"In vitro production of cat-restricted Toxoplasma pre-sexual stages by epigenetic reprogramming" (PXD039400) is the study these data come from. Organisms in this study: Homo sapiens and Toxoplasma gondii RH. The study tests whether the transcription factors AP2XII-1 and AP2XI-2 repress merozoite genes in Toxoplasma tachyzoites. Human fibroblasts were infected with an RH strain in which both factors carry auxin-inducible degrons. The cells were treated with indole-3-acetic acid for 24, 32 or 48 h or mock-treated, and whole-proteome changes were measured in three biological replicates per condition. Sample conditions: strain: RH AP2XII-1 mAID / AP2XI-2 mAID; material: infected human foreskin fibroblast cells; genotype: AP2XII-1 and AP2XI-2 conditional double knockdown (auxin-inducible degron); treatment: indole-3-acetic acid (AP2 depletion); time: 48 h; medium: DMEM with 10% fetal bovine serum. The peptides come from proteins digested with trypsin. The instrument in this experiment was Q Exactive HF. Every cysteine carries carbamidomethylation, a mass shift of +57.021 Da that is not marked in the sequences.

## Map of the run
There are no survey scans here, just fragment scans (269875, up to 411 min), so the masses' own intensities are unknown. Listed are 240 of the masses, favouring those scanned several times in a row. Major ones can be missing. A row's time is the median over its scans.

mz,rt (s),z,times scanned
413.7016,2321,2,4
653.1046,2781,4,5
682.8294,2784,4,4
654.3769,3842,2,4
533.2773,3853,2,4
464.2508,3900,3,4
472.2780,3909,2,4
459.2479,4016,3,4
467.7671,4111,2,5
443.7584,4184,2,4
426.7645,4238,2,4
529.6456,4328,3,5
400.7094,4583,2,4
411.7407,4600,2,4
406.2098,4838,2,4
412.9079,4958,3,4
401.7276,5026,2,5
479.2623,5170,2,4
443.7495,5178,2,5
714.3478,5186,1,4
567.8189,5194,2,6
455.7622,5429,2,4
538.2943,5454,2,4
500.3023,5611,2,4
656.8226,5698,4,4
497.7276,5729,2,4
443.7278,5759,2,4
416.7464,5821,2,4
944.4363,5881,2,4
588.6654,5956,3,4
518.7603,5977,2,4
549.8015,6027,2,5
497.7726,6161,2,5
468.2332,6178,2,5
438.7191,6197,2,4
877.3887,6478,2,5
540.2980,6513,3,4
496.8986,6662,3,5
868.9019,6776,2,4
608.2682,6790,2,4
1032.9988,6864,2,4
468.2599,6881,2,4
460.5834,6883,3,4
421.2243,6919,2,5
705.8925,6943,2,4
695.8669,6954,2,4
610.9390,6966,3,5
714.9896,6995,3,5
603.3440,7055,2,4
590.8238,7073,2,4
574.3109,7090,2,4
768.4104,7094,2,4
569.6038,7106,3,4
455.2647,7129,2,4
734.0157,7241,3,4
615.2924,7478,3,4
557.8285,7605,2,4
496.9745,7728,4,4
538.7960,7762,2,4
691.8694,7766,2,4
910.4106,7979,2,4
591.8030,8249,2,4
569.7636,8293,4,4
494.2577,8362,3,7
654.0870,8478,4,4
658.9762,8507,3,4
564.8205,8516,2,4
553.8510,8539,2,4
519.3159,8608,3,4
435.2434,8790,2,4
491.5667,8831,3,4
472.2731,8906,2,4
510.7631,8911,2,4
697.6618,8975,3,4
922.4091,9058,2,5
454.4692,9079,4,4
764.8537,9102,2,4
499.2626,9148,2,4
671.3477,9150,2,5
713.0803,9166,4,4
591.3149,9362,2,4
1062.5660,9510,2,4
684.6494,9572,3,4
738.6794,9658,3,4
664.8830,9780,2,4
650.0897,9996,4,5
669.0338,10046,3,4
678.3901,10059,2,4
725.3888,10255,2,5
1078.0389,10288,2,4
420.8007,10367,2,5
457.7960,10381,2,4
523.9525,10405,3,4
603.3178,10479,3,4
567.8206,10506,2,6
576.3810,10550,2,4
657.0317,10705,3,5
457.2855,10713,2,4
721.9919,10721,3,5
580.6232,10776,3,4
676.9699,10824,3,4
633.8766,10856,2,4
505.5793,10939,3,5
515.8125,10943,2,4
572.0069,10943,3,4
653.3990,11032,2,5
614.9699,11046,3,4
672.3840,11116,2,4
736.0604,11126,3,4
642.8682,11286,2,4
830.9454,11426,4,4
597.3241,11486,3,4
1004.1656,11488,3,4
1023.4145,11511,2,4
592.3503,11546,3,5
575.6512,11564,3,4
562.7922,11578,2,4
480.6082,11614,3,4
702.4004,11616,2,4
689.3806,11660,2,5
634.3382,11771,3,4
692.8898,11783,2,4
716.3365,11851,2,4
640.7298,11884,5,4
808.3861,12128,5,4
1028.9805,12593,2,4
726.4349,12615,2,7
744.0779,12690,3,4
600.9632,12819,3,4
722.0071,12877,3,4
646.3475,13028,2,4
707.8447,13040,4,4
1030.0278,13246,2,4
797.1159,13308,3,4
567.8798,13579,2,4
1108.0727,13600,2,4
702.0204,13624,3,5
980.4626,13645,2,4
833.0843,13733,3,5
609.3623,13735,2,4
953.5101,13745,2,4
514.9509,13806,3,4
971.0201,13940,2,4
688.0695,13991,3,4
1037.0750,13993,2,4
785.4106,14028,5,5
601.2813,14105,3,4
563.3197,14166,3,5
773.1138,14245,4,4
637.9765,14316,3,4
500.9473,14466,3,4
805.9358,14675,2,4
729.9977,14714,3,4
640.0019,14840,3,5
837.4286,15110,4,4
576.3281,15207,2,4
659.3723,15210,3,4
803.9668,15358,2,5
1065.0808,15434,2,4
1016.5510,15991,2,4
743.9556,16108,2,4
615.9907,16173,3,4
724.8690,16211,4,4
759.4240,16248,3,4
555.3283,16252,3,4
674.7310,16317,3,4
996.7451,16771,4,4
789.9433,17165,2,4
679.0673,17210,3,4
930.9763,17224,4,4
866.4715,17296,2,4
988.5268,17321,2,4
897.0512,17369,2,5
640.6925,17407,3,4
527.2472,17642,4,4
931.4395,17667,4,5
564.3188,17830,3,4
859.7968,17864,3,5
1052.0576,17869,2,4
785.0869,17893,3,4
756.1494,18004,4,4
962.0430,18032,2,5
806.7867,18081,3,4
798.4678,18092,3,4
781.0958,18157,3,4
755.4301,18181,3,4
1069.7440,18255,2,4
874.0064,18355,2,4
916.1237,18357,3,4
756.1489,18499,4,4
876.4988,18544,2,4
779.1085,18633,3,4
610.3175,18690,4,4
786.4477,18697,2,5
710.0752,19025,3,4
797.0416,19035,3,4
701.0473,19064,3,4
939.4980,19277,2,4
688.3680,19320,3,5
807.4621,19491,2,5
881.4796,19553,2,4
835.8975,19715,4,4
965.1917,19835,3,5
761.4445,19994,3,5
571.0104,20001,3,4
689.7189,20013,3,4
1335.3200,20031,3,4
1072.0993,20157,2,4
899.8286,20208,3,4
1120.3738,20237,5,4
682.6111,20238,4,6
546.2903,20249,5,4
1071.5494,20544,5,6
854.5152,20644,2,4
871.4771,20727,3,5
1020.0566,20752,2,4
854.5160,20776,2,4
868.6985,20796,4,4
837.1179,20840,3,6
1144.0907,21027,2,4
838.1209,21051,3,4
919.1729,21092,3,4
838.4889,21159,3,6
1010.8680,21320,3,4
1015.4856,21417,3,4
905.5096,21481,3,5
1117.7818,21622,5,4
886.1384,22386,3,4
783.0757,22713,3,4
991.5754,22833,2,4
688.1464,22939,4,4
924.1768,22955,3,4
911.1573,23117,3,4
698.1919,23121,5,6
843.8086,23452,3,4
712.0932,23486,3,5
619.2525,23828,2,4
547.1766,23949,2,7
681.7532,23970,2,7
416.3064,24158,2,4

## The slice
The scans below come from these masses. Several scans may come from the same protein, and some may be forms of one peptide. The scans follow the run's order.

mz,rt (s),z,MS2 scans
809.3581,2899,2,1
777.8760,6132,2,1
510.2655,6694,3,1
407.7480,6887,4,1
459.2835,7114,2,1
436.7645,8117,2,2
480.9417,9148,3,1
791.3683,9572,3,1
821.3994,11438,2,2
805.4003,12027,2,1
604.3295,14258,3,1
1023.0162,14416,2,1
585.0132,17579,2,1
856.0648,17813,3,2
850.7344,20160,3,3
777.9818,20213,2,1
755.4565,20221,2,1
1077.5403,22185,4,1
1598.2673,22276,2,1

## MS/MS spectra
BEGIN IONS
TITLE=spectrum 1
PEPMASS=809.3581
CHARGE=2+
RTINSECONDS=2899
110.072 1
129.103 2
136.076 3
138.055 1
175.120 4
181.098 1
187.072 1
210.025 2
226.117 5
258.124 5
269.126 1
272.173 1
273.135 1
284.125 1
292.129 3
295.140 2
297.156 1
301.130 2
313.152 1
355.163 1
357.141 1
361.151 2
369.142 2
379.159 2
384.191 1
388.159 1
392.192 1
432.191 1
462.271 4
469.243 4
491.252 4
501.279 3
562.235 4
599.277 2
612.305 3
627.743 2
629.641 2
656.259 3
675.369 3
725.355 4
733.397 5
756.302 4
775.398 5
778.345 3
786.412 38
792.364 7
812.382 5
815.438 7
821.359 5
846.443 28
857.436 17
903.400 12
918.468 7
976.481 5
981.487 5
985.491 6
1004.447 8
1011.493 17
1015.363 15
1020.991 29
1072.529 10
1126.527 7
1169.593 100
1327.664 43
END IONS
Likeliest peptide: unidentified

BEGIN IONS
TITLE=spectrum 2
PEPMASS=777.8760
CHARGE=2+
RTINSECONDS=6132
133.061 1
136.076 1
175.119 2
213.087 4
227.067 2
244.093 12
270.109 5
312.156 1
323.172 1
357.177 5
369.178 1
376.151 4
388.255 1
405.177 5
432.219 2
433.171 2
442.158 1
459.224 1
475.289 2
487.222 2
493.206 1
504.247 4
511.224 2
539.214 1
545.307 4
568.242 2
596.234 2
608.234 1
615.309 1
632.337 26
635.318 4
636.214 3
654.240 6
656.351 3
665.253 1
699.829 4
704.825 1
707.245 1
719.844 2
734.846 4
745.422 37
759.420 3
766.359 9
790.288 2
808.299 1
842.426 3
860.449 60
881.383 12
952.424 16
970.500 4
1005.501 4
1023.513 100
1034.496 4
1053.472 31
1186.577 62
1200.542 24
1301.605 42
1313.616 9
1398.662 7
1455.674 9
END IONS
Likeliest peptide: VGPDYYDISLQER [very high, 99%]
Fragment assignments: y1+ 175.119, y3+ 432.219, y4+ 545.307, y5+ 632.337, y6+ 745.422, y7+ 860.449, y8+ 1023.513, y9+ 1186.577, y10+ 1301.605, y11+ 1398.662, y11++ 699.829, y12+ 1455.674, b4+ 369.178, y5-NH3+ 615.309, y8-H2O+ 1005.501, internal PD 213.087, internal GPD 270.109, internal PDY 376.151, internal GPDY 433.171, internal PDYY 539.214, internal PDYYD 654.240, imm. Y 136.076
Likely co-fragmented peptide: DQLFTADMCSAAVK (2+, m/z 778.86): b2+ 244.093, b3+ 357.177, y4+ 388.255, y5+ 475.289, b4+ 504.247, y6+ 635.318, y7+ 766.359, y8+ 881.383, y9+ 952.424, y10+ 1053.472, y11+ 1200.542

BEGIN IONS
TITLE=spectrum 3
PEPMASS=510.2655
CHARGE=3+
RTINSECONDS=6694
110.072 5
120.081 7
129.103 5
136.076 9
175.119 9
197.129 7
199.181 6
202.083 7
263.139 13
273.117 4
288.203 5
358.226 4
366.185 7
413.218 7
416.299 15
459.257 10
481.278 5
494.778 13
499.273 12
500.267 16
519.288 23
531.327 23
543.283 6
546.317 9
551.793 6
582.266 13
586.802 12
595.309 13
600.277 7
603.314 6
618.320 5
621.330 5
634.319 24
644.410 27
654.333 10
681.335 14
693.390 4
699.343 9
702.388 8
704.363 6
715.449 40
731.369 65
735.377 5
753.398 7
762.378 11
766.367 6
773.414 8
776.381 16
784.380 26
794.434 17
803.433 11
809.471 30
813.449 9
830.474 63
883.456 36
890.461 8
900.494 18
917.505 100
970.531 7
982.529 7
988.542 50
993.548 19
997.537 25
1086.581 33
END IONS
Likeliest peptide: HLDFSVVPDSVASR [high, 90%]
Fragment assignments: y1+ 175.119, y5+ 519.288, y6+ 634.319, y7+ 731.369, y7++ 366.185, b5+ 600.277, b6+ 699.343, y10-NH3++ 500.267, b5-H2O+ 582.266, b6-H2O+ 681.335, imm. H 110.072, imm. F 120.081

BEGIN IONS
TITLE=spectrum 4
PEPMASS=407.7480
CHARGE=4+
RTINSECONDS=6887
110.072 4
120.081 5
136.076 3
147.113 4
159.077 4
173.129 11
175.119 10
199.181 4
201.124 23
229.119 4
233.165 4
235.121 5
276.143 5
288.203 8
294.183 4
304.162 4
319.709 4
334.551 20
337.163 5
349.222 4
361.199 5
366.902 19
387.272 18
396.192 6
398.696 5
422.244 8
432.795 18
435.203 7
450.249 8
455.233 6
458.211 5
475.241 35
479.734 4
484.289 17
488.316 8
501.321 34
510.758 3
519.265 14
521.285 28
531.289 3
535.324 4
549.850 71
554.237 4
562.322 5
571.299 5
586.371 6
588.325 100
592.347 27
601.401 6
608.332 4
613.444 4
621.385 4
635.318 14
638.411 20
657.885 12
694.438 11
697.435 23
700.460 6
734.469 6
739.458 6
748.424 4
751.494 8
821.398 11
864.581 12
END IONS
Likeliest peptide: TVLTDPHLLPIRPR [very high, 99%]
Fragment assignments: y1+ 175.119, y5+ 638.411, y5++ 319.709, y6+ 751.494, y7+ 864.581, y7++ 432.795, y8++ 501.321, y8+++ 334.551, y9++ 549.850, y9+++ 366.902, y11++ 657.885, b2+ 201.124, y5-NH3+ 621.385, y6-NH3+ 734.469, a2+ 173.129, imm. H 110.072

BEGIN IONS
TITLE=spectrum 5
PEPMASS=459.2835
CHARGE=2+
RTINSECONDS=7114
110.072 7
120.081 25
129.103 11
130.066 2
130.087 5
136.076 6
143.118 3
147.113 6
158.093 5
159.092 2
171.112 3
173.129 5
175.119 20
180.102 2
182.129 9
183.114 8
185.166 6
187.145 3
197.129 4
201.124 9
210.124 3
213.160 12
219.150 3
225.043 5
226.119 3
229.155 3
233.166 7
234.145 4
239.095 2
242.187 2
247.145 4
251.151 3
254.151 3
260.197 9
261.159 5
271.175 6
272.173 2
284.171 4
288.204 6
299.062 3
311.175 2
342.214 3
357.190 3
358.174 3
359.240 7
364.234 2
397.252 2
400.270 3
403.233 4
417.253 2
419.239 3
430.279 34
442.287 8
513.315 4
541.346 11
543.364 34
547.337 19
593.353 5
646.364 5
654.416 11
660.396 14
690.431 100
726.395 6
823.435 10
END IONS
Likeliest peptide: QVFLAALR [very high, 99%]
Fragment assignments: y1+ 175.119, y2+ 288.204, y3+ 359.240, y4+ 430.279, y5+ 543.364, y6+ 690.431, y1-NH3+ 158.093, y2-NH3+ 271.175, y3-NH3+ 342.214, b2-H2O+ 210.124, b3-H2O+ 357.190, b3-NH3+ 358.174, internal VF-CO 219.150, internal FL-CO 233.166, internal VF 247.145, internal FL 261.159, internal FLAA 403.233, imm. F 120.081

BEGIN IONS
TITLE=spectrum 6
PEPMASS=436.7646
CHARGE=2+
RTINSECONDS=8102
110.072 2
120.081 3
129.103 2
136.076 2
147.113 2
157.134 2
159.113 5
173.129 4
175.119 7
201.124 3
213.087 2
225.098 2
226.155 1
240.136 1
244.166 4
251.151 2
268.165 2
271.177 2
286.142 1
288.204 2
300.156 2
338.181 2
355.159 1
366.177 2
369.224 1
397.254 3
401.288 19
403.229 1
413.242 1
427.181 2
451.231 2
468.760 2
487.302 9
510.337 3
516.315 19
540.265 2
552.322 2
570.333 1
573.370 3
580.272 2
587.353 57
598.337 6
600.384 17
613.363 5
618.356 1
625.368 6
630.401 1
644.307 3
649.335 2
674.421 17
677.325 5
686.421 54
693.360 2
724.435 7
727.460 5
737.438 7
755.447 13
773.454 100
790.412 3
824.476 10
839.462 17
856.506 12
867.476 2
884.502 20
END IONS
Likeliest peptide: VSVADLLR [very high, 99%]
Fragment assignments: y1+ 175.119, y2+ 288.204, y3+ 401.288, y4+ 516.315, y5+ 587.353, y6+ 686.421, y7+ 773.454, y2-NH3+ 271.177, y7-H2O+ 755.447, b3-H2O+ 268.165, a2+ 159.113, internal VAD 286.142, internal ADL 300.156, internal ADLL 413.242

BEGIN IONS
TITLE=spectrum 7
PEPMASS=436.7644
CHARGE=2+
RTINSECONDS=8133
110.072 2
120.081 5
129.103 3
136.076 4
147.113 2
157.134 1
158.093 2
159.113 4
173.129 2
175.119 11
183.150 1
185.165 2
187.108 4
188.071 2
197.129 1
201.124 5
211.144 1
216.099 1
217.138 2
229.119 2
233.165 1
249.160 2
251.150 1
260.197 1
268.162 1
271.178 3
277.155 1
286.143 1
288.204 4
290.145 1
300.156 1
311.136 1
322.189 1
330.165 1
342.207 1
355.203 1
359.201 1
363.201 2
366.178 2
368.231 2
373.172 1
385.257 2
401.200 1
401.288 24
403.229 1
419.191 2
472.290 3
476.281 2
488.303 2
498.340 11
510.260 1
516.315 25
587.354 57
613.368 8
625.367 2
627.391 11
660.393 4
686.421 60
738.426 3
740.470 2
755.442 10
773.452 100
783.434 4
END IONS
The same precursor as scan 6. Shared peaks include scan 6's y1+, y2+, y3+, y4+, y5+, y6+ and y7+.
Likeliest peptide: VSVADLLR [very high, 99%]
Fragment assignments: y1+ 175.119, y2+ 288.204, y3+ 401.288, y4+ 516.315, y5+ 587.354, y6+ 686.421, y7+ 773.452, b2+ 187.108, y1-NH3+ 158.093, y2-NH3+ 271.178, y7-H2O+ 755.442, a2+ 159.113, internal DL-CO 201.124, internal DL 229.119, internal ADL 300.156, internal SVAD 373.172

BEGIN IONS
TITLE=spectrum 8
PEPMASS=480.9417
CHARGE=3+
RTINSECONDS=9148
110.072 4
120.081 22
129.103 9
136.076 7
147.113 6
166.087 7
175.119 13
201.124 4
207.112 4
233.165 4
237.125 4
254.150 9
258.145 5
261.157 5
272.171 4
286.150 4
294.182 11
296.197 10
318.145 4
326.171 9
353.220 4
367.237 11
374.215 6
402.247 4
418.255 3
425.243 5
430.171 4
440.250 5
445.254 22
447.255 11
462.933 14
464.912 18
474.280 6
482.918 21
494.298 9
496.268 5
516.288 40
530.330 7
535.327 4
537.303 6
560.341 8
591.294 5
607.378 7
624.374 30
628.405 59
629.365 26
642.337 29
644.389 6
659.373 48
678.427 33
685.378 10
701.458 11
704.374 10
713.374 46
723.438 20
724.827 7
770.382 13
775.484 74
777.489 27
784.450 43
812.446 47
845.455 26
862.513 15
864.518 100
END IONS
Likeliest peptide: LRGWEAVLAAAQR [very high, 99%]
Fragment assignments: y1+ 175.119, y3+ 374.215, y4+ 445.254, y5+ 516.288, b5+ 642.337, b6+ 713.374, b7+ 812.446, y2-NH3+ 286.150, b4-NH3+ 496.268, a6+ 685.378, a7+ 784.450

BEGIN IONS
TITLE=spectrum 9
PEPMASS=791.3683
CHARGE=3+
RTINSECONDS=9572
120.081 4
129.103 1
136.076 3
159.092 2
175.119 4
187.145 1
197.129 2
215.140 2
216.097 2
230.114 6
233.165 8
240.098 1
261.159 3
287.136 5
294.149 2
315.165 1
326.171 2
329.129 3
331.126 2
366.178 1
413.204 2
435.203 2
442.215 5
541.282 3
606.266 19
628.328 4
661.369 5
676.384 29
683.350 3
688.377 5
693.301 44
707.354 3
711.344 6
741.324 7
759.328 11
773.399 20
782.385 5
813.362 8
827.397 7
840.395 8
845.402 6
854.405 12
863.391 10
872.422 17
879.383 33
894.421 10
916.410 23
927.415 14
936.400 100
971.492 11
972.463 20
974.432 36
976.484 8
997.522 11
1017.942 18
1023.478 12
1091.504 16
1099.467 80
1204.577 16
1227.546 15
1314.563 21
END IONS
Likeliest peptide: LTESLCALVASQYGWSGNMER [high, 90%]
Fragment assignments: y1+ 175.119, y3+ 435.203, y5+ 606.266, y6+ 693.301, y7+ 879.383, y8+ 936.400, y9+ 1099.467, y11+ 1314.563, b2+ 215.140, y2-NH3+ 287.136, b2-H2O+ 197.129, b3-H2O+ 326.171, b4-H2O+ 413.204, a2+ 187.145, internal SQ 216.097, imm. Y 136.076, imm. W 159.092

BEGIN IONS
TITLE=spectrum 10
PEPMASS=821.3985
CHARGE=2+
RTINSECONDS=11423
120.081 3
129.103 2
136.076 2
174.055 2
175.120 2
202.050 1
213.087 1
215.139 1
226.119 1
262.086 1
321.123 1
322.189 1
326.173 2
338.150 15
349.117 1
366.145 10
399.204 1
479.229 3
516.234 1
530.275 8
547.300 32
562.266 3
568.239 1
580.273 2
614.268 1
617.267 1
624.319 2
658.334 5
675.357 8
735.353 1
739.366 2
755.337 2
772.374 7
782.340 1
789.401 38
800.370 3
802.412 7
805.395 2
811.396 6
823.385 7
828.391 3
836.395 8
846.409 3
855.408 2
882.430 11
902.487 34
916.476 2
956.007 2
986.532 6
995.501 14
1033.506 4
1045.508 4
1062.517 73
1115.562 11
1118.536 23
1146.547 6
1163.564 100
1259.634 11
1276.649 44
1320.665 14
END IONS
Likeliest peptide: W[+31.9898]FLTCINQPQFR [high, 90%]
Fragment assignments: y1+ 175.120, y2+ 322.189, y4+ 547.300, y5+ 675.357, y6+ 789.401, y7+ 902.487, y8+ 1062.517, y9+ 1163.564, y10+ 1276.649, b2+ 366.145, b3+ 479.229, b4+ 580.273, y4-NH3+ 530.275, y5-NH3+ 658.334, y6-NH3+ 772.374, y9-NH3+ 1146.547, b4-H2O+ 562.266, a2+ 338.150, internal LT 215.139, internal QP 226.119, internal TC 262.086, imm. F 120.081

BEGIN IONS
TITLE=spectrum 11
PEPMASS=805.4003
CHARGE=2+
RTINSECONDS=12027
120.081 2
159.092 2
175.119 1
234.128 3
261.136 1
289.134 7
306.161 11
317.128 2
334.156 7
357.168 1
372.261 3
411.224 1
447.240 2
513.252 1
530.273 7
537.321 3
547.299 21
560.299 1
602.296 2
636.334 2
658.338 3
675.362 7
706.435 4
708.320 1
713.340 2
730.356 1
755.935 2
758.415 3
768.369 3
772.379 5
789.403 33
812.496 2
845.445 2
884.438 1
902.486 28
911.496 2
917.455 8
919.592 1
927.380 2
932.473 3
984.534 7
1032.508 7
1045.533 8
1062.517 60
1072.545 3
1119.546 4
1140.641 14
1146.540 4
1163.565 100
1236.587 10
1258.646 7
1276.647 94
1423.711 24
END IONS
Against scan 10, this peptide measures about 32.00 Da lighter. Recurring here: that scan's y1+, y4+, y5+, y6+, y7+, y8+, y9+ and y10+. Moved by the same mass: that scan's b2+ to 334.156, b3+ to 447.240.
Likeliest peptide: WFLTCINQPQFR [very high, 99%]
Fragment assignments: y1+ 175.119, y4+ 547.299, y5+ 675.362, y6+ 789.403, y7+ 902.486, y8+ 1062.517, y9+ 1163.565, y10+ 1276.647, y11+ 1423.711, b2+ 334.156, b3+ 447.240, b5+ 708.320, y5-NH3+ 658.338, y6-NH3+ 772.379, y9-NH3+ 1146.540, y10-H2O+ 1258.646, b4-H2O+ 530.273, a2+ 306.161, imm. F 120.081, imm. W 159.092
Likely co-fragmented peptide: IPEAPAGPPSDFGLFLSDDDPKK (3+, m/z 805.07): y3+ 372.261, b4+ 411.224, b7+ 636.334, y8+ 917.455, b11+ 1032.508, b13+ 1236.587

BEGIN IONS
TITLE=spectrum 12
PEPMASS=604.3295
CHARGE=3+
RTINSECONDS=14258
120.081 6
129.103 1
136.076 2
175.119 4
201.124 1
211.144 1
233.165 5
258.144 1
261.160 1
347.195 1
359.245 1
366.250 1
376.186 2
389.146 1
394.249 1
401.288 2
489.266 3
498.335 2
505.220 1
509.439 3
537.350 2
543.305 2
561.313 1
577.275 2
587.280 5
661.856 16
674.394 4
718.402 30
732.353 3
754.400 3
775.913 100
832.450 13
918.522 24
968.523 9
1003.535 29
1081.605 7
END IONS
Likeliest peptide: FLDIYRPCFTPLLR [very high, 99%]
Fragment assignments: y1+ 175.119, y3+ 401.288, y4+ 498.335, y8+ 1003.535, y10++ 661.856, y11++ 718.402, y12++ 775.913, y13++ 832.450, b2+ 261.160, b3+ 376.186, b4+ 489.266, a2+ 233.165, internal PL 211.144, imm. F 120.081, imm. Y 136.076

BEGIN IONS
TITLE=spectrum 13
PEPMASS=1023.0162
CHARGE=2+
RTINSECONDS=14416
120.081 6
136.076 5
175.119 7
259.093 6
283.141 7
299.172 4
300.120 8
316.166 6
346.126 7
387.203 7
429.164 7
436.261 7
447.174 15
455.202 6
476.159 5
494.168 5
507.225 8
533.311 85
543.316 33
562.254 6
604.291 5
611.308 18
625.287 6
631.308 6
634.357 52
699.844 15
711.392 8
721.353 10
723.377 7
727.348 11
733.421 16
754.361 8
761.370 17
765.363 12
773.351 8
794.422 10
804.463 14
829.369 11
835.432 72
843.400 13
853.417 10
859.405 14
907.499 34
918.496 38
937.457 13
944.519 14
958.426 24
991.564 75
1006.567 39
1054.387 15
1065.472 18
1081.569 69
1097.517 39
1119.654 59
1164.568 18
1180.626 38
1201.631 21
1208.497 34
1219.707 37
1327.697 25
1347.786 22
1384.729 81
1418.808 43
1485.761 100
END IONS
Likeliest peptide: TSEELTGFVYNAVTPFAAK [very high, 99%]
Fragment assignments: y4+ 436.261, y5+ 533.311, y6+ 634.357, y7+ 733.421, y8+ 804.463, y9+ 918.496, y10+ 1081.569, y11+ 1180.626, y12+ 1327.697, y13+ 1384.729, y14+ 1485.761, b4+ 447.174, b3-H2O+ 300.120, b4-H2O+ 429.164, internal PFA 316.166, internal SEE 346.126, internal PFAA 387.203, imm. F 120.081, imm. Y 136.076

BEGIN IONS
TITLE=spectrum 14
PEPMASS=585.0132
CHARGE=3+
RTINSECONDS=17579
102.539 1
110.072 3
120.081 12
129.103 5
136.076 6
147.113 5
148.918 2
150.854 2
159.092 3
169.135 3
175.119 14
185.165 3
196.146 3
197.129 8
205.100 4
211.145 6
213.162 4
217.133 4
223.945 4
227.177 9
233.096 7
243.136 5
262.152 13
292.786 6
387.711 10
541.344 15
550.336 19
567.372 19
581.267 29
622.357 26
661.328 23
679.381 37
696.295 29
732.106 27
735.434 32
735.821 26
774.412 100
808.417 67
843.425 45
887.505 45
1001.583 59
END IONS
Likeliest peptide: QIAEVVLLLLQDRDK [moderate, 65%]
Fragment assignments: y1+ 147.113, y5+ 661.328, y6+ 774.412, y6++ 387.711, y7+ 887.505, y1-H2O+ 129.103, b6-H2O+ 622.357

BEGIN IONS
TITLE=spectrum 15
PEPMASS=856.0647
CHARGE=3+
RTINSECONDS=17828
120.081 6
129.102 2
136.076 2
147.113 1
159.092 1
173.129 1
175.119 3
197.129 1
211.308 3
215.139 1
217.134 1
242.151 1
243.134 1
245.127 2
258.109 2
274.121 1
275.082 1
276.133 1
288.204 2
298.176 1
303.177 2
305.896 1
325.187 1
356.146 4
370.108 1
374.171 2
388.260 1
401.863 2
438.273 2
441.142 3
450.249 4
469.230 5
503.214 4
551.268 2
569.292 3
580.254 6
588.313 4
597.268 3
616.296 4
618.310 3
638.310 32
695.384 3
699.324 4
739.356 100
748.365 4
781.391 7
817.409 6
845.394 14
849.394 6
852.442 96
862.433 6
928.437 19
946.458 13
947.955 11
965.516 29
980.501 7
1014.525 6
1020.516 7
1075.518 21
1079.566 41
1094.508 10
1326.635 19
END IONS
Likeliest peptide: FPEELTQTFM[+15.9949]SCNLITGMFQR [very high, 99%]
Fragment assignments: y1+ 175.119, y2+ 303.177, y3+ 450.249, y5+ 638.310, y6+ 739.356, y7+ 852.442, y8+ 965.516, y9+ 1079.566, y11+ 1326.635, b2+ 245.127, b3+ 374.171, b4+ 503.214, b5+ 616.296, b7+ 845.394, b8+ 946.458, b6-H2O+ 699.324, b8-H2O+ 928.437, b9-H2O+ 1075.518, a2+ 217.134, a7+ 817.409, internal LT-H2O 197.129, internal LT 215.139, internal EL 243.134, internal CN 275.082, internal FQ 276.133, internal PEE 356.146, internal PEEL 469.230, imm. F 120.081

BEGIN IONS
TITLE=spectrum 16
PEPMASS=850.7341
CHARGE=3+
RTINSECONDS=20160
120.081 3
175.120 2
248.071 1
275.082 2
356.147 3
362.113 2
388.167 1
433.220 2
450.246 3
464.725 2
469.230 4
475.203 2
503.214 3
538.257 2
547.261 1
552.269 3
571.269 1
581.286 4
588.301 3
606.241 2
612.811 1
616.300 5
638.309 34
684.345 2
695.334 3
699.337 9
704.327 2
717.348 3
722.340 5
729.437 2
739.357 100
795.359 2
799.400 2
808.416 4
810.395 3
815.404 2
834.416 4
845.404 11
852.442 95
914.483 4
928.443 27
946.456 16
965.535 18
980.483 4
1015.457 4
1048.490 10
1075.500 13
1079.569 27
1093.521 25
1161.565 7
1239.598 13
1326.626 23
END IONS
Relative to scan 15, the neutral mass is about 15.99 Da lighter. Shared peaks include scan 15's y1+, y3+, y5+, y6+, y7+, y8+, y9+ and y11+.
Likeliest peptide: FPEELTQTFMSCNLITGMFQR [very high, 99%]
Fragment assignments: y1+ 175.120, y3+ 450.246, y4+ 581.286, y5+ 638.309, y6+ 739.357, y7+ 852.442, y8+ 965.535, y9+ 1079.569, y10+ 1239.598, y11+ 1326.626, b4+ 503.214, b5+ 616.300, b6+ 717.348, b7+ 845.404, b8+ 946.456, b9+ 1093.521, y3-NH3+ 433.220, b6-H2O+ 699.337, b8-H2O+ 928.443, a5+ 588.301, internal SC 248.071, internal CN 275.082, internal PEE 356.147, internal SCN 362.113, internal CNL 388.167, internal PEEL 469.230, imm. F 120.081

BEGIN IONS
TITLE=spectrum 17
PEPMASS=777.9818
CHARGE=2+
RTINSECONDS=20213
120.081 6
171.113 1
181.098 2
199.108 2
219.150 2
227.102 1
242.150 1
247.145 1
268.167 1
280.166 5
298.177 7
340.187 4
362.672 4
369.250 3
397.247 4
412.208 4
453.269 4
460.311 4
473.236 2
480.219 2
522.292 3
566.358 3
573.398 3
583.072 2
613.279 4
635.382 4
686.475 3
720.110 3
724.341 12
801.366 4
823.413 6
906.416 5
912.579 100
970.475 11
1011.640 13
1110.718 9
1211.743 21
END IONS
Likeliest peptide: VFPTVVPEIILSLK [very high, 99%]
Fragment assignments: y4+ 460.311, y5+ 573.398, y6+ 686.475, y8+ 912.579, y9+ 1011.640, y10+ 1110.718, y11+ 1211.743, b2+ 247.145, a2+ 219.150, internal PT-CO 171.113, internal PT-H2O 181.098, internal PT 199.108, internal PE 227.102, internal PTV-H2O 280.166, internal PTV 298.177, internal PEI 340.187, internal PTVV 397.247, internal PEII 453.269, internal PEIIL 566.358, imm. F 120.081

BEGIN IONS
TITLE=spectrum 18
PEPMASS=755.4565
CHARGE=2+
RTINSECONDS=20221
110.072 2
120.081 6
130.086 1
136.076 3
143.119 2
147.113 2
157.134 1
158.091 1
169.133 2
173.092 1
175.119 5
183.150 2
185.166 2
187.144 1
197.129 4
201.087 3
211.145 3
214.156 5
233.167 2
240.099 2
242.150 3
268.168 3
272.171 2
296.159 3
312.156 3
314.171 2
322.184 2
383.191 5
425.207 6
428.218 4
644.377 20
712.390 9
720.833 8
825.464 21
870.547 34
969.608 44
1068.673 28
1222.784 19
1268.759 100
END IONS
Likeliest peptide: QIAEVVLLLLQDR [very high, 99%]
Fragment assignments: y1+ 175.119, y5+ 644.377, y7+ 870.547, y8+ 969.608, y9+ 1068.673, y11+ 1268.759, b2+ 242.150, y1-NH3+ 158.091, b3-NH3+ 296.159, b4-NH3+ 425.207, a2+ 214.156, internal AE-CO 173.092, internal AE 201.087, internal IAE 314.171

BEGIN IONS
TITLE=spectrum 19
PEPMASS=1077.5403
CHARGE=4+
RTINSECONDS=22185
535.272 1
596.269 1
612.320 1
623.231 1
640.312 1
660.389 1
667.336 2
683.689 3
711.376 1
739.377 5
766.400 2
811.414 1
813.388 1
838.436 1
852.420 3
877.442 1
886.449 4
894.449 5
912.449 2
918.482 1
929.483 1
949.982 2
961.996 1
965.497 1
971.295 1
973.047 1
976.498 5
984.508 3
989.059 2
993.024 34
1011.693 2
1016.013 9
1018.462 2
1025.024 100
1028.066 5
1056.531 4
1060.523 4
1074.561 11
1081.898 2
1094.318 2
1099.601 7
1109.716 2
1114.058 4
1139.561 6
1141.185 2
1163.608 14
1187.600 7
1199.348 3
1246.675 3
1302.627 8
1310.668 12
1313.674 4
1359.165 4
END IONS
Likeliest peptide: GSTPEAAAQVVQWVSFADSDIVPPASTWVFPTLGIM[+15.9949]HHNK [high, 90%]
Fragment assignments: y4+ 535.272, y7+ 852.420, y8+ 965.497, y10+ 1163.608, y11+ 1310.668, y17++ 976.498, y18++ 1025.024, y18+++ 683.689, y19++ 1074.561, b9+ 813.388, b10+ 912.449, b12+ 1139.561, y10-CH4SO+ 1099.601, y11-CH4SO+ 1246.675, y18-CH4SO++ 993.024, y18-H2O++ 1016.013, b7-H2O+ 596.269, b10-H2O+ 894.449, internal PPASTW 640.312

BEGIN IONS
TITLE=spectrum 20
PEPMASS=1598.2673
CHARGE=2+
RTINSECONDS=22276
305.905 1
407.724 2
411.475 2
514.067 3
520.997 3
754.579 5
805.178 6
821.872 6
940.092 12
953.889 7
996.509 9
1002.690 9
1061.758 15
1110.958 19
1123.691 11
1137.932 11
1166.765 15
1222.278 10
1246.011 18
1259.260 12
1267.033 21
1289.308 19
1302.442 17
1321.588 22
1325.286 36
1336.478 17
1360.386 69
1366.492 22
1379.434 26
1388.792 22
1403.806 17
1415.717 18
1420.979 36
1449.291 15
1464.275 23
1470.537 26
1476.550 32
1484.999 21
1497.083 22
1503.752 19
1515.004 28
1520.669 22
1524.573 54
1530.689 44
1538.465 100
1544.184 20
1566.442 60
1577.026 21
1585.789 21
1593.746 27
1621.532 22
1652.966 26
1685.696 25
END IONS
Likeliest peptide: not identified

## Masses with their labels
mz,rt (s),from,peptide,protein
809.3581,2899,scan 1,no label,-
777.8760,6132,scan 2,VGPDYYDISLQER,YbaK/proline-tRNA ligase associated domain-containing protein (A0A125YR68)
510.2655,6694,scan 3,HLDFSVVPDSVASR,NUC173 domain protein (B9QFR6)
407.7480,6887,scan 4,TVLTDPHLLPIRPR,NUC173 domain protein (B9QFR6)
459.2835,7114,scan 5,QVFLAALR,NUC173 domain protein (B9QFR6)
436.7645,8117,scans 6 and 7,VSVADLLR,YbaK/proline-tRNA ligase associated domain-containing protein (A0A125YR68)
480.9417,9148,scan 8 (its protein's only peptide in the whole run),LRGWEAVLAAAQR,RETREG2 (rests on one peptide)
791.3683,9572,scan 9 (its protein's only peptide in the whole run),LTESLCALVASQYGWSGNMER,HSP90B2P (rests on one peptide)
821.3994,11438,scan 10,W[+31.9898]FLTCINQPQFR,EEF1G
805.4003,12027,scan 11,WFLTCINQPQFR,EEF1G
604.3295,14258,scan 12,FLDIYRPCFTPLLR,NUC173 domain protein (B9QFR6)
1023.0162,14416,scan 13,TSEELTGFVYNAVTPFAAK,YbaK/proline-tRNA ligase associated domain-containing protein (A0A125YR68)
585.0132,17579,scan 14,QIAEVVLLLLQDRDK (uncertain),"NUC173 domain protein (B9QFR6), if the peptide is right"
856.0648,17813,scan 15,FPEELTQTFM[+15.9949]SCNLITGMFQR,EEF1G
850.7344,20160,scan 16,FPEELTQTFMSCNLITGMFQR,EEF1G
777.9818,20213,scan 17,VFPTVVPEIILSLK,NUC173 domain protein (B9QFR6)
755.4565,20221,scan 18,QIAEVVLLLLQDR,NUC173 domain protein (B9QFR6)
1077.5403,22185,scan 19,GSTPEAAAQVVQWVSFADSDIVPPASTWVFPTLGIM[+15.9949]HHNK,EEF1G
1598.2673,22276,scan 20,no label,-

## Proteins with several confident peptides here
- Scans 2, 6, 7 and 13: 3 peptides of YbaK/proline-tRNA ligase associated domain-containing protein (TGVEG_255680, A0A125YR68, Toxoplasma gondii). These scans cover residues 90-102, 179-197 and 229-236 of its 262 residues.
- Scans 3, 4, 5, 12, 17 and 18: 6 peptides of NUC173 domain protein (BN1205_046360, B9QFR6, Toxoplasma gondii). These scans cover residues 332-345, 781-794, 872-885, 1358-1371, 1454-1466 and 1469-1476 of its 1915 residues. Scan 14 may belong here too.
- Scans 10, 11, 15, 16 and 19: 3 peptides of Elongation factor 1-gamma (EEF1G, P26641, Homo sapiens). These scans cover residues 86-125, 190-201 and 328-348 of its 437 residues.